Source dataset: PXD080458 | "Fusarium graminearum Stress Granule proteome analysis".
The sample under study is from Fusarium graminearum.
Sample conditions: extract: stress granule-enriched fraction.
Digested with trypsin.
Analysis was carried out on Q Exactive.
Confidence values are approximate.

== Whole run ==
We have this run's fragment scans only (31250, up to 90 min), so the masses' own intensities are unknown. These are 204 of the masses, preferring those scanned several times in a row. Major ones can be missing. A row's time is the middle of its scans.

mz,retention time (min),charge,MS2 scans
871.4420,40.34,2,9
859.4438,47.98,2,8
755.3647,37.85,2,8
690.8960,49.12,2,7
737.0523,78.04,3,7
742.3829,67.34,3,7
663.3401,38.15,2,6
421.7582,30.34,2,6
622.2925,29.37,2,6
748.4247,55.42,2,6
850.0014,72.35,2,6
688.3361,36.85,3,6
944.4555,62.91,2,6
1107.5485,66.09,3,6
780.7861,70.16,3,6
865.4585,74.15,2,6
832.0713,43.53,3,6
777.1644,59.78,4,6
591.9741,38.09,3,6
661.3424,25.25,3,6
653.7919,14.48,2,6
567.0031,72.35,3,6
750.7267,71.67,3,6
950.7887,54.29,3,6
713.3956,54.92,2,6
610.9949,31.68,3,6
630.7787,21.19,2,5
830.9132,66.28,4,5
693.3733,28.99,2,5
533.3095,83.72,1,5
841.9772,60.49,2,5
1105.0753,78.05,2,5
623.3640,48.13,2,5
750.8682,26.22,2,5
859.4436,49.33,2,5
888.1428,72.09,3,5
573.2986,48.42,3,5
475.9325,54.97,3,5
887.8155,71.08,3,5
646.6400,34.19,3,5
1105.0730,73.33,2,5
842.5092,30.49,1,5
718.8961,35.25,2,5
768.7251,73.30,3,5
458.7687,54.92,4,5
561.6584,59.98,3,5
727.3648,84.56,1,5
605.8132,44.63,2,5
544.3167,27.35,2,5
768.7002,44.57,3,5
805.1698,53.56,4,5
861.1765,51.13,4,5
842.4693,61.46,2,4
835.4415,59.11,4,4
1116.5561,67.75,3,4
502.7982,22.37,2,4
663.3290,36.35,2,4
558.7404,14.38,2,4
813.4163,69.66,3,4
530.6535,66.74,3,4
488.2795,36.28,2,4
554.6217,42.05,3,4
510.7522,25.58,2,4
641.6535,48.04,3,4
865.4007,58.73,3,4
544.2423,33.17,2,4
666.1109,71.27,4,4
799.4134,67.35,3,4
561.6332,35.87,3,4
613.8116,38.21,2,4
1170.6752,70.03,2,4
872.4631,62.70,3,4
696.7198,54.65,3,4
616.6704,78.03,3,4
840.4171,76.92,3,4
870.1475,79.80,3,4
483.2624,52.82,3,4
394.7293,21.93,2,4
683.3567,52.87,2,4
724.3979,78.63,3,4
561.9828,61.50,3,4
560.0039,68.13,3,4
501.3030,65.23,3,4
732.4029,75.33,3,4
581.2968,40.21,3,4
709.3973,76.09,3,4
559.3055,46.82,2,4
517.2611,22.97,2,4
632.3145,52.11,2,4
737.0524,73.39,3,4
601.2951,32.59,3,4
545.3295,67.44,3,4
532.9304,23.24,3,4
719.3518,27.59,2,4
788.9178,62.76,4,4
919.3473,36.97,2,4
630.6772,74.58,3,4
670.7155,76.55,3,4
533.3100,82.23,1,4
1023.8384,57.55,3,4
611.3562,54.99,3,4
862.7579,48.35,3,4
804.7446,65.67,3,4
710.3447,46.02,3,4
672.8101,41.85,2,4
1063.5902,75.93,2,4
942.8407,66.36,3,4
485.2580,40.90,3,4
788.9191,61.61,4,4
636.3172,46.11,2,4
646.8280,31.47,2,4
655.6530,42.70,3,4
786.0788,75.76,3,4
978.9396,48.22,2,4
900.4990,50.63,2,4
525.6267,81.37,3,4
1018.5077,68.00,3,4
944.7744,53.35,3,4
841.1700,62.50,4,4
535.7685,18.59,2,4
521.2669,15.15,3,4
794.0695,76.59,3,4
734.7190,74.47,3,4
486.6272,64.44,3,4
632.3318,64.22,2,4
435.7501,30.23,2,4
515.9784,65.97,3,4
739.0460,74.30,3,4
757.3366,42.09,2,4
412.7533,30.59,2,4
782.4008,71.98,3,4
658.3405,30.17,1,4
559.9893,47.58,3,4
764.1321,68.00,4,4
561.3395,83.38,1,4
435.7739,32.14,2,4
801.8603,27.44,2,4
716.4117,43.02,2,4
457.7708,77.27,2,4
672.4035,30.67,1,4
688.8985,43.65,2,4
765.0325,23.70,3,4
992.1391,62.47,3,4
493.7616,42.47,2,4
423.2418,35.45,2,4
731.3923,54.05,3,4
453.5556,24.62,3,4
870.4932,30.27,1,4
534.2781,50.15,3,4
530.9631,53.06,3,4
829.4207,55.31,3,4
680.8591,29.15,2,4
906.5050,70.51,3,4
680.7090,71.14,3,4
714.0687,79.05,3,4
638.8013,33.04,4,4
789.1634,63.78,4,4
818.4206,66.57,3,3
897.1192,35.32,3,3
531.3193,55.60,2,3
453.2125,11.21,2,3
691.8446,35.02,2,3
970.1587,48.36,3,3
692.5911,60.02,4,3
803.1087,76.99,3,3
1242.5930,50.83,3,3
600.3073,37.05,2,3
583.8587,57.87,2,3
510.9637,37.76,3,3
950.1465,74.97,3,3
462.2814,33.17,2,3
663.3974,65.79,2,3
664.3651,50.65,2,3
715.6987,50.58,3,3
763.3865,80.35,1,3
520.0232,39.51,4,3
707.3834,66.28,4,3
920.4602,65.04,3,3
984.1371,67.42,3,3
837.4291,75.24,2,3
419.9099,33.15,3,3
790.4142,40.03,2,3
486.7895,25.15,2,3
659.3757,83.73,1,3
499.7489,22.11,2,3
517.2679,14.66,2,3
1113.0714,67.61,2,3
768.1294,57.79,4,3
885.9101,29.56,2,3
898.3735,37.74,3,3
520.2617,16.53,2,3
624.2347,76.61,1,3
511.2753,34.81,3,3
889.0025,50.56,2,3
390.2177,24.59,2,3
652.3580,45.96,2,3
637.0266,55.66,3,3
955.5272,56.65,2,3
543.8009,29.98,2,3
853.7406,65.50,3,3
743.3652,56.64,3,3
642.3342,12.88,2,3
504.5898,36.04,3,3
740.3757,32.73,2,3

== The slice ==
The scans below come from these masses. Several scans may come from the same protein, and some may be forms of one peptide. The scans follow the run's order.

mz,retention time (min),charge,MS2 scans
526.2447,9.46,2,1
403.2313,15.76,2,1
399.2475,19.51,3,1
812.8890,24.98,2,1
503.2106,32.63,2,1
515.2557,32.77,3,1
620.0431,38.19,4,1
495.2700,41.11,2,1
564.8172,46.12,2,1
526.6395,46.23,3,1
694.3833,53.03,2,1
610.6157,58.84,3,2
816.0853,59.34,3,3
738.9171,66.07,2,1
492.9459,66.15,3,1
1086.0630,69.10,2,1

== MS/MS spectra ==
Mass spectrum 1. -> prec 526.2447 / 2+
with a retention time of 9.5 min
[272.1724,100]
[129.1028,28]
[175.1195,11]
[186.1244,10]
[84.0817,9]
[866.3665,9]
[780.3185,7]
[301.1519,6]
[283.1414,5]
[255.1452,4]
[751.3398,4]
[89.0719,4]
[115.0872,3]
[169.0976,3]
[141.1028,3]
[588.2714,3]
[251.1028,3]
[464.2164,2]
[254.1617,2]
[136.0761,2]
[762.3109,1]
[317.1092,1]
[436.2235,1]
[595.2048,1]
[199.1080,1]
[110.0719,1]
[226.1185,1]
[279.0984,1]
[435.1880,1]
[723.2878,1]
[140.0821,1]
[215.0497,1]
Peak identities: 175.1195 = y1 +R, 272.1724 = y2 +P, 588.2714 = y5 +SND, 751.3398 = y6 +Y, 866.3665 = y7 +D, 186.1244 = b2 +GK, 301.1519 = b3 +D, 464.2164 = b4 +Y, 780.3185 = b7 +SND, 254.1617 = y2-H2O, 255.1452 = y2-NH3, 169.0976 = b2-NH3, 283.1414 = b3-H2O, 762.3109 = b7-H2O, 436.2235 = a4, 251.1028 = int YS, 279.0984 = int DY, 317.1092 = int SND, 84.0817 = immonium K-NH3, 136.0761 = immonium Y
Possible identities: {"GKDYSNDPR": "99%"}
Source protein: Uncharacterized protein (FUG_LOCUS35003, A0A4U9ELA3, Gibberella zeae)

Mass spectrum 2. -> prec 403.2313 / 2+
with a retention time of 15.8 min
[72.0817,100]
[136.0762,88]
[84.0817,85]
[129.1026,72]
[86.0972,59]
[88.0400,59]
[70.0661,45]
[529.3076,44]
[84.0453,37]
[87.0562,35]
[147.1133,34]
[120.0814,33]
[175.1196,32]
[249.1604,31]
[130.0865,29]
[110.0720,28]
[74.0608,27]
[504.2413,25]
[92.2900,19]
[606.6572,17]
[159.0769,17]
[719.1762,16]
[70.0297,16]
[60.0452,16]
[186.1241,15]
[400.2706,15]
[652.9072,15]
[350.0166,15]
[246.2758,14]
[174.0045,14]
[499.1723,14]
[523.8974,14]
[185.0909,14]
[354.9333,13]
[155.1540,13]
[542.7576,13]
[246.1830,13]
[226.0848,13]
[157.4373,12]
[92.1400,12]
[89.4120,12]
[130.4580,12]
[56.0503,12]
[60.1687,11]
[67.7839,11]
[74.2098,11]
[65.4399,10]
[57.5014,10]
Peak identities: no ion series assigned
Possible identities: unknown

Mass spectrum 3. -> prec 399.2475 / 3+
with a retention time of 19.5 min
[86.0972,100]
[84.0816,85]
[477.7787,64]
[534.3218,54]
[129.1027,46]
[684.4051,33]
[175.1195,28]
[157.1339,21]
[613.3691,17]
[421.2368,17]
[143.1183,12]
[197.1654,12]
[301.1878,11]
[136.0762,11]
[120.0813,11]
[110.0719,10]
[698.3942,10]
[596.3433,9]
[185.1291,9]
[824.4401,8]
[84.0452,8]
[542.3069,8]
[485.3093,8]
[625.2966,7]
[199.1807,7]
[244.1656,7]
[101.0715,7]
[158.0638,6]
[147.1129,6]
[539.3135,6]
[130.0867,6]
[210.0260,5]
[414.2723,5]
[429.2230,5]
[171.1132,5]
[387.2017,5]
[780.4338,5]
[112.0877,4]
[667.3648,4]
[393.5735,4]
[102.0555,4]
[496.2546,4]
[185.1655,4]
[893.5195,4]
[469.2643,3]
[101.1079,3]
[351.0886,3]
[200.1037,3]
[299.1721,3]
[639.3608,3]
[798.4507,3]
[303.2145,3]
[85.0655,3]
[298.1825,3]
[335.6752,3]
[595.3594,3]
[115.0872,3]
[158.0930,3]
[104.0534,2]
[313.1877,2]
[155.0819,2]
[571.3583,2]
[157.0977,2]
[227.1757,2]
Peak identities: 175.1195 = y1 +R, 387.2017 = y3 +PD, 421.2368 = y7 2+, 477.7787 = y8 2+ +I, 534.3218 = y9 2+ +I, 158.0930 = y1-NH3, 639.3608 = y5-NH3, 824.4401 = y7-NH3, 469.2643 = y8-NH3 2+, 101.1079 = a1, 393.5735 = prec-NH3 3+, 299.1721 = int IGQ, 84.0452 = immonium Q-NH3, 84.0816 = immonium K-NH3, 86.0972 = immonium L/I, 101.0715 = immonium Q, 112.0877 = immonium R-NH3
Possible identities: {"KIIGQIRPDR": "99%"}
Source protein: ATP-dependent RNA helicase DBP2 (DBP2, Q4IF76, Gibberella zeae)

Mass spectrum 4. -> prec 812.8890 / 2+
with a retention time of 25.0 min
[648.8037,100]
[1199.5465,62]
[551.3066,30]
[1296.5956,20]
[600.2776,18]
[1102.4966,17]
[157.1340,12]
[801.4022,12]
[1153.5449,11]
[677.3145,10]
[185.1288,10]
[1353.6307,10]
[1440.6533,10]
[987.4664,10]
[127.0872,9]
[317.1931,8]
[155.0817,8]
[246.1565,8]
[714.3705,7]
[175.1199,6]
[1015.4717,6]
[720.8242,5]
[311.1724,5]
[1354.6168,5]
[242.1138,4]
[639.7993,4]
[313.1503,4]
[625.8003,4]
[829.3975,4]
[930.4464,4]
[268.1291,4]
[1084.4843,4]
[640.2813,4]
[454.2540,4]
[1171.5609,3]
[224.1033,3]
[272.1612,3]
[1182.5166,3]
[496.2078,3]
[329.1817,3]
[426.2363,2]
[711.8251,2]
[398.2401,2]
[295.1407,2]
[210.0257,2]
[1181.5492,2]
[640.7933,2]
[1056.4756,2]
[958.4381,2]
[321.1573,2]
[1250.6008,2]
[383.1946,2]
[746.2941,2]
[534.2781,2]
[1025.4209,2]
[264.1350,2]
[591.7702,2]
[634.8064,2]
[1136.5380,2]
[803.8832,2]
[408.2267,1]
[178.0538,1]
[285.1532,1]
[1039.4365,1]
Peak identities: no ion series assigned
Possible identities: unknown

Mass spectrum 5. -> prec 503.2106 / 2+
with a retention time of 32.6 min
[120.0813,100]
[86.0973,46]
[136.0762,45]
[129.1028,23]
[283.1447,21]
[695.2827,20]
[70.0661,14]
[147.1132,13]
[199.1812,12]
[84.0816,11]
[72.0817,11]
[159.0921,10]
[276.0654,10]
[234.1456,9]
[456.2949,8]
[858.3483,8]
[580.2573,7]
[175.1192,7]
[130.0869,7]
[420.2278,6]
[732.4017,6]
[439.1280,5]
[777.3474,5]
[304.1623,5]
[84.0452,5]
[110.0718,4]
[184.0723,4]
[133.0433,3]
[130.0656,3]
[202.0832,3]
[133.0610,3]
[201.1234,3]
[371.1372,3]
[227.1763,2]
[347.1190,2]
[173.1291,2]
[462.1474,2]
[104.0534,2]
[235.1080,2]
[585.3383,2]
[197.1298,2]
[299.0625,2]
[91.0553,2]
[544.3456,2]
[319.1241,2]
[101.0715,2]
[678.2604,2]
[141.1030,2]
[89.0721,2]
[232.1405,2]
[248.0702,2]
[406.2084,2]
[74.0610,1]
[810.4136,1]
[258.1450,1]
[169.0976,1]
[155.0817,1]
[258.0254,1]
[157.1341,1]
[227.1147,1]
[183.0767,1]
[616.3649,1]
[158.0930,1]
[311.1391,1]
Peak identities: 147.1132 = y1 +K, 234.1456 = y2 +S, 420.2278 = y3 +W, 580.2573 = y4 +C(cam), 695.2827 = y5 +D, 858.3483 = y6 +Y, 311.1391 = b2 +FY, 129.1028 = y1-H2O, 130.0869 = y1-NH3, 678.2604 = y5-NH3, 283.1447 = a2, 248.0702 = int DC(cam)-CO, 276.0654 = int DC(cam), 319.1241 = int C(cam)W-CO, 347.1190 = int C(cam)W, 439.1280 = int YDC(cam), 462.1474 = int DC(cam)W, 84.0816 = immonium K-NH3, 120.0813 = immonium F, 133.0433 = immonium C(cam), 136.0762 = immonium Y, 159.0921 = immonium W
Possible identities: {"FYDC(cam)WSK": "99%"}
Source protein: Uncharacterized protein (FUG_LOCUS35003, A0A4U9ELA3, Gibberella zeae)

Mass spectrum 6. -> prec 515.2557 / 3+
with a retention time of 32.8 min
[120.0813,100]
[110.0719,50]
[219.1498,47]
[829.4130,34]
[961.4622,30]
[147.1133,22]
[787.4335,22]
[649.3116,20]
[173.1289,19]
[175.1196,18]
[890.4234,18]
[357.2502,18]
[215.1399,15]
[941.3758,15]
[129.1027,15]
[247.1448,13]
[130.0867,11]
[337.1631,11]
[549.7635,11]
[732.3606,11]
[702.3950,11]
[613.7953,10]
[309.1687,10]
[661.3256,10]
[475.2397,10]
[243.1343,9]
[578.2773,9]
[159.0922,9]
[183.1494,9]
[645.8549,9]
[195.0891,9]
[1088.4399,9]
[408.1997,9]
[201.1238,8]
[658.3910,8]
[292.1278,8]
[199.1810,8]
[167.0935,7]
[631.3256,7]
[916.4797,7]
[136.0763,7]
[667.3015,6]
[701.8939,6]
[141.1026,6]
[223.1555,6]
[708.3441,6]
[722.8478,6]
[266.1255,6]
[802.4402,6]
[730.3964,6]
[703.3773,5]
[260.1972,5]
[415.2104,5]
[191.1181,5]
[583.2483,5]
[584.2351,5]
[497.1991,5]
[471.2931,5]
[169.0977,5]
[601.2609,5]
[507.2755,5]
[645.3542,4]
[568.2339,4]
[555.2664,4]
Peak identities: 147.1133 = y1 +K, 260.1972 = y2 +L, 357.2502 = y3 +P, 471.2931 = y4 +N, 631.3256 = y5 +C(cam), 730.3964 = y6 +V, 890.4234 = y7 +C(cam), 961.4622 = y8 +A, 549.7635 = y9 2+ +H, 578.2773 = y10 2+ +G, 613.7953 = y11 2+ +A, 649.3116 = y12 2+ +A, 722.8478 = y13 2+ +F, 247.1448 = b2 +VF, 129.1027 = y1-H2O, 130.0867 = y1-NH3, 219.1498 = a2, 167.0935 = int GH-CO, 195.0891 = int GH, 266.1255 = int AGH, 337.1631 = int AAGH, 110.0719 = immonium H, 120.0813 = immonium F
Possible identities: {"VFAAGHAC(cam)VC(cam)NPLK": "99%"}
Source protein: Uncharacterized protein (FUG_LOCUS35003, A0A4U9ELA3, Gibberella zeae)

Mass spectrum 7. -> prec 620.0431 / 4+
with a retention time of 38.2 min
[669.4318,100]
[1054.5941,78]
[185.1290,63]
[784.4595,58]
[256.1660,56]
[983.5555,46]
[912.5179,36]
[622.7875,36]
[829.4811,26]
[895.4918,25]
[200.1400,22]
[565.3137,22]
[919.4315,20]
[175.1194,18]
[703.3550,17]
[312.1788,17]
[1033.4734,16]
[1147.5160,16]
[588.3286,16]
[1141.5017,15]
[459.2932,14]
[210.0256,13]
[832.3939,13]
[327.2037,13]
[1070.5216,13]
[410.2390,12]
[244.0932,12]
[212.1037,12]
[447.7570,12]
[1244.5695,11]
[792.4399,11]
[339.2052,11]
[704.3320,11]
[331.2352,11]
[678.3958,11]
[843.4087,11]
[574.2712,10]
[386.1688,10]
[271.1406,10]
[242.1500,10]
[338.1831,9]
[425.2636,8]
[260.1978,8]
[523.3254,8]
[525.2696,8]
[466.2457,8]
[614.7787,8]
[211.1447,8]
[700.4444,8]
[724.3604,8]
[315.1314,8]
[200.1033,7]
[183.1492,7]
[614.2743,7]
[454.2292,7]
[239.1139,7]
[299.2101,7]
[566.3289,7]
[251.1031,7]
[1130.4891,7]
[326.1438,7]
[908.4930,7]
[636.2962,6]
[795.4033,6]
Peak identities: 175.1194 = y1 +R, 312.1788 = y2 +H, 425.2636 = y3 +I, 588.3286 = y4 +Y, 703.3550 = y5 +D, 832.3939 = y6 +E, 919.4315 = y7 +S, 1033.4734 = y8 +N, 1147.5160 = y9 +N, 1244.5695 = y10 +P, 622.7875 = y10 2+, 466.2457 = b4, 565.3137 = b5 +V, 678.3958 = b6 +L, 792.4399 = b7 +N, 1070.5216 = b9 +YD, 1130.4891 = y9-NH3, 614.2743 = y10-NH3 2+, 200.1400 = a2, 338.1831 = int THV, 614.7787 = y10-NH3 2+ isotope
Possible identities: {"NITHVLNYDYPNNSEDYIHR": "99%"}
Source protein: ATP-dependent RNA helicase DBP2 (DBP2, Q4IF76, Gibberella zeae)
Another precursor seems to contribute: AIAAQDPIQAIK (2+), giving 185.1290 = b2, 256.1660 = b3, 260.1978 = y2, 327.2037 = b4, 331.2352 = y3, 459.2932 = y4, 669.4318 = y6, 784.4595 = y7, 908.4930 = b9, 912.5179 = y8, 983.5555 = y9, 1054.5941 = y10

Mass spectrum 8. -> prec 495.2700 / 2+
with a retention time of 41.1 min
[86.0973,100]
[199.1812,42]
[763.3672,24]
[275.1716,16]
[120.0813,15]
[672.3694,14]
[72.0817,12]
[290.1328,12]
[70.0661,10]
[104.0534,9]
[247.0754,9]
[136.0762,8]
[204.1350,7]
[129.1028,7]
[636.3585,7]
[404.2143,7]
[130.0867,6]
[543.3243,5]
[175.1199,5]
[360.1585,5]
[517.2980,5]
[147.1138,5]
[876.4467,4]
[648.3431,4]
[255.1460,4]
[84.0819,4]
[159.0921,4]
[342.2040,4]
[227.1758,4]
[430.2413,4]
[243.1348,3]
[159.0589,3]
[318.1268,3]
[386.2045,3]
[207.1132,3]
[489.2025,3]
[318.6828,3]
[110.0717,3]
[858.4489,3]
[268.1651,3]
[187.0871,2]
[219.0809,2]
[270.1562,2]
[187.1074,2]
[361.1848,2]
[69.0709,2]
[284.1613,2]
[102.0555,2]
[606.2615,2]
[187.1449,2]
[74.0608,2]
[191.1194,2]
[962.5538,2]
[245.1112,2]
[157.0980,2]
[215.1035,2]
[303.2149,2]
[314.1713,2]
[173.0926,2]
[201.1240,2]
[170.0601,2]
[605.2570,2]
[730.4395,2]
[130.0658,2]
Peak identities: 147.1138 = y1 +K, 204.1350 = y2 +G, 275.1716 = y3 +A, 404.2143 = y4 +E, 517.2980 = y5 +L, 648.3431 = y6 +M, 763.3672 = y7 +D, 876.4467 = y8 +I, 227.1758 = b2 +LI, 342.2040 = b3 +D, 129.1028 = y1-H2O, 130.0867 = y1-NH3, 187.1074 = y2-NH3, 386.2045 = y4-H2O, 858.4489 = y8-H2O, 199.1812 = a2, 219.0809 = int DM-CO, 243.1348 = int LE, 247.0754 = int DM, 314.1713 = int LEA, 360.1585 = int IDM, 489.2025 = int DMLE, 84.0819 = immonium K-NH3, 86.0973 = immonium L/I, 102.0555 = immonium E, 104.0534 = immonium M
Possible identities: {"LIDMLEAGK": "99%"}
Source protein: ATP-dependent RNA helicase DBP2 (DBP2, Q4IF76, Gibberella zeae)

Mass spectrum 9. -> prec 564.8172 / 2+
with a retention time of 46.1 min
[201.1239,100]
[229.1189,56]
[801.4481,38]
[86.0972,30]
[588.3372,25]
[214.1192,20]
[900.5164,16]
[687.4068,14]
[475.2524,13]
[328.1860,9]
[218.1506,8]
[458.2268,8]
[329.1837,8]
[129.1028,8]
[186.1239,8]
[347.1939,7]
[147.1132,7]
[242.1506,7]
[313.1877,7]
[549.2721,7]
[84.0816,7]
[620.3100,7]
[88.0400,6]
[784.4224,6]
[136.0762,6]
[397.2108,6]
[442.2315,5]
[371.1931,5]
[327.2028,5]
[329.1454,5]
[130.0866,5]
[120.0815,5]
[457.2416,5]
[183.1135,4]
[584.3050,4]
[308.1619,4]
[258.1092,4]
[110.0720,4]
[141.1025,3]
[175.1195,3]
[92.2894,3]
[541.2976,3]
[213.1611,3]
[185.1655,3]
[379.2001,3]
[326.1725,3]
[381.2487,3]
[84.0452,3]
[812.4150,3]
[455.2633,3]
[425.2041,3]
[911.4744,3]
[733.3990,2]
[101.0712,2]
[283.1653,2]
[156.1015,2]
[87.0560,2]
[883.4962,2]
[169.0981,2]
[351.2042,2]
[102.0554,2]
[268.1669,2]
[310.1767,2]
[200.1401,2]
Peak identities: 147.1132 = y1 +K, 218.1506 = y2 +A, 347.1939 = y3 +E, 475.2524 = y4 +Q, 588.3372 = y5 +L, 687.4068 = y6 +V, 801.4481 = y7 +N, 900.5164 = y8 +V, 229.1189 = b2 +DL, 328.1860 = b3 +V, 442.2315 = b4 +N, 541.2976 = b5 +V, 129.1028 = y1-H2O, 130.0866 = y1-NH3, 200.1401 = y2-H2O, 329.1837 = y3-H2O, 457.2416 = y4-H2O, 458.2268 = y4-NH3, 784.4224 = y7-NH3, 883.4962 = y8-NH3, 310.1767 = b3-H2O, 425.2041 = b4-NH3, 88.0400 = a1, 201.1239 = a2, 185.1655 = int LV-CO, 186.1239 = int VN-CO, 213.1611 = int LV, 214.1192 = int VN, 242.1506 = int LQ, 258.1092 = int QE, 313.1877 = int VNV, 327.2028 = int LVN, 329.1454 = int QEA, 371.1931 = int LQE, 455.2633 = int NVLQ, 84.0452 = immonium E-H2O, 84.0816 = immonium K-NH3, 86.0972 = immonium L/I, 87.0560 = immonium N, 101.0712 = immonium Q, 102.0554 = immonium E
Possible identities: {"DLVNVLQEAK": "99%"}
Source protein: ATP-dependent RNA helicase DBP2 (DBP2, Q4IF76, Gibberella zeae)

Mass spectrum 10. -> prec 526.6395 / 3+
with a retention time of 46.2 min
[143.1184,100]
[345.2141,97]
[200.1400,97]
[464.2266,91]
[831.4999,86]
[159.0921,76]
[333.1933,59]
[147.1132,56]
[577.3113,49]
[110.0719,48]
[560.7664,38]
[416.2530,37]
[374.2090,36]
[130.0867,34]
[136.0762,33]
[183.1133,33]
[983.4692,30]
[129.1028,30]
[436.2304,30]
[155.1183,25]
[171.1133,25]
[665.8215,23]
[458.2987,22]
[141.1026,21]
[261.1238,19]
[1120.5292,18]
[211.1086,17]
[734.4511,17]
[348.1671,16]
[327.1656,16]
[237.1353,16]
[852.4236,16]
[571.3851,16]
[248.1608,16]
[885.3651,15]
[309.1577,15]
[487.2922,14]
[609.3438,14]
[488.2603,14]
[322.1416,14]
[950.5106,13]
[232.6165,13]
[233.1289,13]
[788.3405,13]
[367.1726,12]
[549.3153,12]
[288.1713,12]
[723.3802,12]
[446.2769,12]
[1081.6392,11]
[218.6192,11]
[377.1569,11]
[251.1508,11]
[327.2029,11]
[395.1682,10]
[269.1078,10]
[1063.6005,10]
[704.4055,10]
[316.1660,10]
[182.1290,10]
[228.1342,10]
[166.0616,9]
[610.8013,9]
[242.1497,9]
Peak identities: 147.1132 = y1 +K, 248.1608 = y2 +T, 345.2141 = y3 +P, 458.2987 = y4 +L, 571.3851 = y5 +L, 734.4511 = y6 +Y, 831.4999 = y7 +P, 416.2530 = y7 2+, 1081.6392 = y9 +HI, 704.4055 = y12 2+ +PTQ, 171.1133 = b2 +GI, 374.2090 = b7 2+, 129.1028 = y1-H2O, 130.0867 = y1-NH3, 327.2029 = y3-H2O, 309.1577 = b6-NH3 2+, 143.1184 = a2, 327.1656 = int PTQ, 367.1726 = int TQH, 464.2266 = int PTQH, 487.2922 = int IPYL, 577.3113 = int PTQHI, 110.0719 = immonium H, 136.0762 = immonium Y
Possible identities: {"GIPTQHIPYLLPTK": "99%"}
Source protein: Uncharacterized protein (FUG_LOCUS35003, A0A4U9ELA3, Gibberella zeae)
Another precursor seems to contribute: NLQVHMENYLWK (3+), giving 228.1342 = b2, 333.1933 = y2, 446.2769 = y3, 609.3438 = y4, 723.3802 = y5, 852.4236 = y6, 983.4692 = y7, 1120.5292 = y8

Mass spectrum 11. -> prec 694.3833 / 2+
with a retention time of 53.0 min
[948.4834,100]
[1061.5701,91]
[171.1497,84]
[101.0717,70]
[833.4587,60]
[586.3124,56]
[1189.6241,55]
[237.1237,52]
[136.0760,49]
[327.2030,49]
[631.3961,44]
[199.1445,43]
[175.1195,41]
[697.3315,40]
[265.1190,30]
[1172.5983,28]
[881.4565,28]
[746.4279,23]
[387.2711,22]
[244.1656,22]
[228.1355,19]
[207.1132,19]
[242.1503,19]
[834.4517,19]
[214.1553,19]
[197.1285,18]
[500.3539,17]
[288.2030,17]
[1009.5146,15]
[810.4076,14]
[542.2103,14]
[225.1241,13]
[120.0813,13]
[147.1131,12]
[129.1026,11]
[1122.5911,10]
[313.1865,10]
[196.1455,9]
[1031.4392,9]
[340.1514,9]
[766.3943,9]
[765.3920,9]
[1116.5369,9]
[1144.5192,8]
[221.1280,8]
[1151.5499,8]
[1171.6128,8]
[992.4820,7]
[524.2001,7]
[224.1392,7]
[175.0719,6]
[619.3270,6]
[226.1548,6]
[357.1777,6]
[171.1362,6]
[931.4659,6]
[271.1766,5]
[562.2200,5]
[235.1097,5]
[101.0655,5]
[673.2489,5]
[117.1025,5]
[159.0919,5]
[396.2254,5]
Peak identities: 175.1195 = y1 +R, 288.2030 = y2 +L, 387.2711 = y3 +V, 500.3539 = y4 +L, 631.3961 = y5 +M, 746.4279 = y6 +D, 833.4587 = y7 +S, 948.4834 = y8 +D, 1061.5701 = y9 +L, 1189.6241 = y10 +Q, 199.1445 = b2 +VV, 327.2030 = b3 +Q, 271.1766 = y2-NH3, 931.4659 = y8-NH3, 1171.6128 = y10-H2O, 1172.5983 = y10-NH3, 586.3124 = y10-H2O 2+, 171.1497 = a2, 214.1553 = int QL-CO, 228.1355 = int VQ, 242.1503 = int QL, 357.1777 = int QLD, 101.0717 = immonium Q
Possible identities: {"VVQLDSDMLVLR": "99%"}
Source protein: Uncharacterized protein (FUG_LOCUS35003, A0A4U9ELA3, Gibberella zeae)

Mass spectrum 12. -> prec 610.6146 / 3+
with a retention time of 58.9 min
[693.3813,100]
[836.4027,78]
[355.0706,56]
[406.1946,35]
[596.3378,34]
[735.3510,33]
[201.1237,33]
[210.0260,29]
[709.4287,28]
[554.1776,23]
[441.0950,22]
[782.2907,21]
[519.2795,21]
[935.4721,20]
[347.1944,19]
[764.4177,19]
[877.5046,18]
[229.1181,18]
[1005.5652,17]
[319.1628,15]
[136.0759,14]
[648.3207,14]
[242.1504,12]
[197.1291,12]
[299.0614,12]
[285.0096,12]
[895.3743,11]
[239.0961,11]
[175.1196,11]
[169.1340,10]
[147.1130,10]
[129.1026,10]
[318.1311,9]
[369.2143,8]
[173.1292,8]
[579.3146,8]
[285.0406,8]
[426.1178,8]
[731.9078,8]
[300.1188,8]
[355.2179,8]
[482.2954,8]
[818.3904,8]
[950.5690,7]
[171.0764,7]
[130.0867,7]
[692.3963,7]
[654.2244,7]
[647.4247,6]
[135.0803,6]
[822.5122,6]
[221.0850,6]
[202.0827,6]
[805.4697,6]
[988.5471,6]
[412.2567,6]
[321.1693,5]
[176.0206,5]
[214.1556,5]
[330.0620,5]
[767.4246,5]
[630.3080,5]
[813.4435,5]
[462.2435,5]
Peak identities: no ion series assigned
Possible identities: unassigned

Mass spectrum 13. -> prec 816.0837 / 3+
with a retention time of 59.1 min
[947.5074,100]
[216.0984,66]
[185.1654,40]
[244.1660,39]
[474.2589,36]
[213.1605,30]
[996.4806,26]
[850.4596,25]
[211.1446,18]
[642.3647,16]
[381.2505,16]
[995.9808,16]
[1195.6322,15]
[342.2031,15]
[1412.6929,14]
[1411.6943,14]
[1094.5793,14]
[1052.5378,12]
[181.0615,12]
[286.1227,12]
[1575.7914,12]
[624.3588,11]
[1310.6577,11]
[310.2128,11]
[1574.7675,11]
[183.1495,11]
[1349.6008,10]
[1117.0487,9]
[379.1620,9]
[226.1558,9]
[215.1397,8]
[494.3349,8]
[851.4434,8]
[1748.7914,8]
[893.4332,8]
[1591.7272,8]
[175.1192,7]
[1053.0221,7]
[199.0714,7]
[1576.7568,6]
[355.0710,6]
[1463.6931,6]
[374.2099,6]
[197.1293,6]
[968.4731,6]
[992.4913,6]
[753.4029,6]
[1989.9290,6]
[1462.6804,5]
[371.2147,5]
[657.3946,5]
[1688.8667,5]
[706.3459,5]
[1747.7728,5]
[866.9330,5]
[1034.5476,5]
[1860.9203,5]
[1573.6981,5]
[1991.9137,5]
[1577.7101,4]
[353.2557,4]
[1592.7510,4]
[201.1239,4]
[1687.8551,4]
Peak identities: 175.1192 = y1 +R, 624.3588 = y6, 753.4029 = y7 +E, 850.4596 = y8 +P, 947.5074 = y9 +P, 474.2589 = y9 2+, 1094.5793 = y10 +F, 1195.6322 = y11 +T, 1310.6577 = y12 +D, 1411.6943 = y13 +T, 706.3459 = y13 2+, 1574.7675 = y14 +Y, 1687.8551 = y15 +L, 1034.5476 = y19 2+, 216.0984 = b2 +SQ, 379.1620 = b3 +Y, 199.0714 = b2-NH3, 183.1495 = int PL-CO, 185.1654 = int LV-CO, 211.1446 = int PL, 213.1605 = int LV, 310.2128 = int PLV, 374.2099 = int YPL, 381.2505 = int PLVA, 494.3349 = int PLVAL, 657.3946 = int PLVALY, 1412.6929 = y13 isotope, 1688.8667 = y15 isotope
Possible identities: {"SQYPLVALYTDTFPPEGHAALR": "99%"}
Source protein: Uncharacterized protein (FUG_LOCUS35003, A0A4U9ELA3, Gibberella zeae)

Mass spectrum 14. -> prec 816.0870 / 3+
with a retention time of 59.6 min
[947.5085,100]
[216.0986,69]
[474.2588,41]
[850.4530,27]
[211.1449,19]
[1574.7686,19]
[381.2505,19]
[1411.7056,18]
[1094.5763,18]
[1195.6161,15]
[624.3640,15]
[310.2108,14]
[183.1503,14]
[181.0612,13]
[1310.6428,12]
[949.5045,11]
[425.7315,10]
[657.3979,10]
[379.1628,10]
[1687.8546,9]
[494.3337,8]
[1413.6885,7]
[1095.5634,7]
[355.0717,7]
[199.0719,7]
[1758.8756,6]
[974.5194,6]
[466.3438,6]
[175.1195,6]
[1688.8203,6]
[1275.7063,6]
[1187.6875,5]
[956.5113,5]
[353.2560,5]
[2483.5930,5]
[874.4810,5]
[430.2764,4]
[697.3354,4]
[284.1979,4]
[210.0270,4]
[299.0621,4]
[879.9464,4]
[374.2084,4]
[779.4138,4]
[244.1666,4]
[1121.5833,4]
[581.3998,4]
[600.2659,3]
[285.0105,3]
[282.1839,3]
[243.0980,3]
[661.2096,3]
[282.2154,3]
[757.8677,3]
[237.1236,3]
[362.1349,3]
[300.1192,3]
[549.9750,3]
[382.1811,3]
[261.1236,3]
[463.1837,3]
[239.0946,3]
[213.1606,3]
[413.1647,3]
Same precursor as scan 13. The peaks in common include that scan's y9, y9 2+, y10, y11, y12, y13, y14 and y15.
Peak identities: 175.1195 = y1 +R, 430.2764 = y4 +AAL, 624.3640 = y6 +GH, 850.4530 = y8 +PE, 425.7315 = y8 2+, 947.5085 = y9 +P, 474.2588 = y9 2+, 1094.5763 = y10 +F, 1195.6161 = y11 +T, 1310.6428 = y12 +D, 1411.7056 = y13 +T, 1574.7686 = y14 +Y, 1687.8546 = y15 +L, 1758.8756 = y16 +A, 879.9464 = y16 2+, 216.0986 = b2 +SQ, 379.1628 = b3 +Y, 199.0719 = b2-NH3, 362.1349 = b3-NH3, 183.1503 = int PL-CO, 211.1449 = int PL, 213.1606 = int LV, 261.1236 = int YP, 284.1979 = int LVA, 310.2108 = int PLV, 374.2084 = int YPL, 381.2505 = int PLVA, 494.3337 = int PLVAL, 657.3979 = int PLVALY
Possible identities: {"SQYPLVALYTDTFPPEGHAALR": "99%"}
Source protein: Uncharacterized protein (FUG_LOCUS35003, A0A4U9ELA3, Gibberella zeae)

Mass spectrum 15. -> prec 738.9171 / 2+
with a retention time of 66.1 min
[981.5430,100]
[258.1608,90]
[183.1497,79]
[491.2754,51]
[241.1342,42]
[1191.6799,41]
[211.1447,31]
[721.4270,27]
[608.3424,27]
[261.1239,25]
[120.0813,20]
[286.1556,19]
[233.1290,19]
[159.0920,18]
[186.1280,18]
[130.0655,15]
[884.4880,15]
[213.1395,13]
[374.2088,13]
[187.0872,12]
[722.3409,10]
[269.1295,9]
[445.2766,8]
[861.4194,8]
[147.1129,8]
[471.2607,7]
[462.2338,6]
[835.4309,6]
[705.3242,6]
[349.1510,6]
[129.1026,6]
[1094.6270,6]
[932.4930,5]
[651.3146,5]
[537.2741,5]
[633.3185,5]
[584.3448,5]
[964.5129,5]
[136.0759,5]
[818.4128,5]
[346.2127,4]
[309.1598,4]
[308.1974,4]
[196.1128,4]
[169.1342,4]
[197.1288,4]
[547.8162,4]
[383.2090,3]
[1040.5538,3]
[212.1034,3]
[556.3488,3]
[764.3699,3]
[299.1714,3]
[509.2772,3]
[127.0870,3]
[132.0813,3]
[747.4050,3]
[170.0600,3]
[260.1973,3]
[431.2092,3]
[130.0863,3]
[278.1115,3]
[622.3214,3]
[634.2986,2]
Peak identities: 147.1129 = y1 +K, 260.1973 = y2 +L, 445.2766 = y4 +NA, 608.3424 = y5 +Y, 721.4270 = y6 +I, 884.4880 = y7 +Y, 981.5430 = y8 +P, 491.2754 = y8 2+, 1094.6270 = y9 +L, 547.8162 = y9 2+, 1191.6799 = y10 +P, 286.1556 = b2 +WV, 383.2090 = b3 +P, 129.1026 = y1-H2O, 130.0863 = y1-NH3, 964.5129 = y8-NH3, 258.1608 = a2, 169.1342 = int VP-CO, 183.1497 = int PL-CO, 197.1288 = int VP, 211.1447 = int PL, 233.1290 = int PY-CO, 261.1239 = int PY, 299.1714 = int NAL, 308.1974 = int PLP, 349.1510 = int YNA, 374.2088 = int LPY, 462.2338 = int IYNA, 471.2607 = int PLPY, 537.2741 = int PYIY, 584.3448 = int PLPYI, 651.3146 = int PYIYN, 747.4050 = int PLPYIY, 136.0759 = immonium Y, 159.0920 = immonium W
Possible identities: {"WVPLPYIYNALK": "99%"}
Source protein: Uncharacterized protein (FUG_LOCUS35003, A0A4U9ELA3, Gibberella zeae)

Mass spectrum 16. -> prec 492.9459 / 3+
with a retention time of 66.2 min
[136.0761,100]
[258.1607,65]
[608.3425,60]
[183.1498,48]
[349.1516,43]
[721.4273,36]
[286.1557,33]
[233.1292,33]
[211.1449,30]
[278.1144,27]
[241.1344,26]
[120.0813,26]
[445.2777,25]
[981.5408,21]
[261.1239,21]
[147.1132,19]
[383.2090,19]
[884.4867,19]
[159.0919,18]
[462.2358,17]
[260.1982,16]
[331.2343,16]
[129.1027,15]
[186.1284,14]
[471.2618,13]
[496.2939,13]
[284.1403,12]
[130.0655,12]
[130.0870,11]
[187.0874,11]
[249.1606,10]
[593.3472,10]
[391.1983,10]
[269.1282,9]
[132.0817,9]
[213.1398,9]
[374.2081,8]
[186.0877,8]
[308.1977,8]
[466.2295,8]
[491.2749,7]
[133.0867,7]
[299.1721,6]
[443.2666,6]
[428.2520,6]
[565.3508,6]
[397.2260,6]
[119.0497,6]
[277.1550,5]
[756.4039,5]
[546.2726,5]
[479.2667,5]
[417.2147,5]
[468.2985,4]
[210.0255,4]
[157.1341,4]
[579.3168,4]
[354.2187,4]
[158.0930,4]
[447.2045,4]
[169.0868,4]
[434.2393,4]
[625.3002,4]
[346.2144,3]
The same neutral mass as scan 15, in a different charge state and at about the same time. Recurring here: that scan's y1, y2, y4, y5, y6, y7, y8 and y8 2+.
Peak identities: 147.1132 = y1 +K, 260.1982 = y2 +L, 331.2343 = y3 +A, 445.2777 = y4 +N, 608.3425 = y5 +Y, 721.4273 = y6 +I, 884.4867 = y7 +Y, 981.5408 = y8 +P, 491.2749 = y8 2+, 286.1557 = b2 +WV, 383.2090 = b3 +P, 496.2939 = b4 +L, 593.3472 = b5 +P, 756.4039 = b6 +Y, 129.1027 = y1-H2O, 130.0870 = y1-NH3, 428.2520 = y4-NH3, 434.2393 = y7-NH3 2+, 258.1607 = a2, 468.2985 = a4, 565.3508 = a5, 158.0930 = int NA-CO, 183.1498 = int PL-CO, 186.0877 = int NA, 211.1449 = int PL, 233.1292 = int PY-CO, 249.1606 = int YI-CO, 261.1239 = int PY, 277.1550 = int YI, 278.1144 = int YN, 299.1721 = int NAL, 308.1977 = int PLP, 349.1516 = int YNA, 374.2081 = int LPY, 391.1983 = int IYN, 462.2358 = int IYNA, 471.2618 = int PLPY, 136.0761 = immonium Y, 159.0919 = immonium W
Possible identities: {"WVPLPYIYNALK": "99%"}
Source protein: Uncharacterized protein (FUG_LOCUS35003, A0A4U9ELA3, Gibberella zeae)

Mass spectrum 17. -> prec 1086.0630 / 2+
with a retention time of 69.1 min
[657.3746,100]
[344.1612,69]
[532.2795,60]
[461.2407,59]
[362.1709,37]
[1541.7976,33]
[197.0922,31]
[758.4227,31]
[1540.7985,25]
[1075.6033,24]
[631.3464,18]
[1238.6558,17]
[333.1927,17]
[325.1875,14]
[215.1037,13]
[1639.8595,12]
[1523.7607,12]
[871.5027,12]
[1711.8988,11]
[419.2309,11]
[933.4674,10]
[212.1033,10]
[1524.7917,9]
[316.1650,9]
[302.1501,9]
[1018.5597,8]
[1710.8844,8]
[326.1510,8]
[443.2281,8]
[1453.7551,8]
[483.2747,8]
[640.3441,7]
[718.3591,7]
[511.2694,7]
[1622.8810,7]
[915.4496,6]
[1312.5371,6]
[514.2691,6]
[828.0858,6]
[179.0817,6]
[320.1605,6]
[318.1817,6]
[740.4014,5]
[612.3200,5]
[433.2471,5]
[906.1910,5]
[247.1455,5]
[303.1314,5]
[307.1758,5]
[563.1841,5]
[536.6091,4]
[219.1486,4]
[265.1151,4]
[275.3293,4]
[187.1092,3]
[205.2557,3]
Peak identities: no ion series assigned
Possible identities: unidentified

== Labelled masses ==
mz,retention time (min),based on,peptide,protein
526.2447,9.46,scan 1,GKDYSNDPR,Uncharacterized protein (A0A4U9ELA3)
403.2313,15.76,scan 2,no label,-
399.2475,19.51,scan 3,KIIGQIRPDR,DBP2
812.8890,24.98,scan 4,no label,-
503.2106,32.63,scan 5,FYDC(cam)WSK,Uncharacterized protein (A0A4U9ELA3)
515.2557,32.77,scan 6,VFAAGHAC(cam)VC(cam)NPLK,Uncharacterized protein (A0A4U9ELA3)
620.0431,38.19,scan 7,NITHVLNYDYPNNSEDYIHR,DBP2
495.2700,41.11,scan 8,LIDMLEAGK,DBP2
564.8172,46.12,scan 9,DLVNVLQEAK,DBP2
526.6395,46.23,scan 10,GIPTQHIPYLLPTK,Uncharacterized protein (A0A4U9ELA3)
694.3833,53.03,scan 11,VVQLDSDMLVLR,Uncharacterized protein (A0A4U9ELA3)
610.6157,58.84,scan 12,no label,-
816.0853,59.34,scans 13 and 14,SQYPLVALYTDTFPPEGHAALR,Uncharacterized protein (A0A4U9ELA3)
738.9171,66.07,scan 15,WVPLPYIYNALK,Uncharacterized protein (A0A4U9ELA3)
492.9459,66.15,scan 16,WVPLPYIYNALK,Uncharacterized protein (A0A4U9ELA3)
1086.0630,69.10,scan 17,no label,-

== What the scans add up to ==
- Scans 1, 5, 6, 10, 11, 13, 14, 15 and 16: 7 peptides of Uncharacterized protein (FUG_LOCUS35003, A0A4U9ELA3, Gibberella zeae). These scans cover residues 42-63, 66-95, 107-118, 145-158 and 242-253 of its 322 residues.
- Scans 3, 7, 8 and 9: 4 peptides of ATP-dependent RNA helicase DBP2 (DBP2, Q4IF76, Gibberella zeae). These scans cover residues 270-278, 306-315, 451-470 and 497-506 of its 554 residues.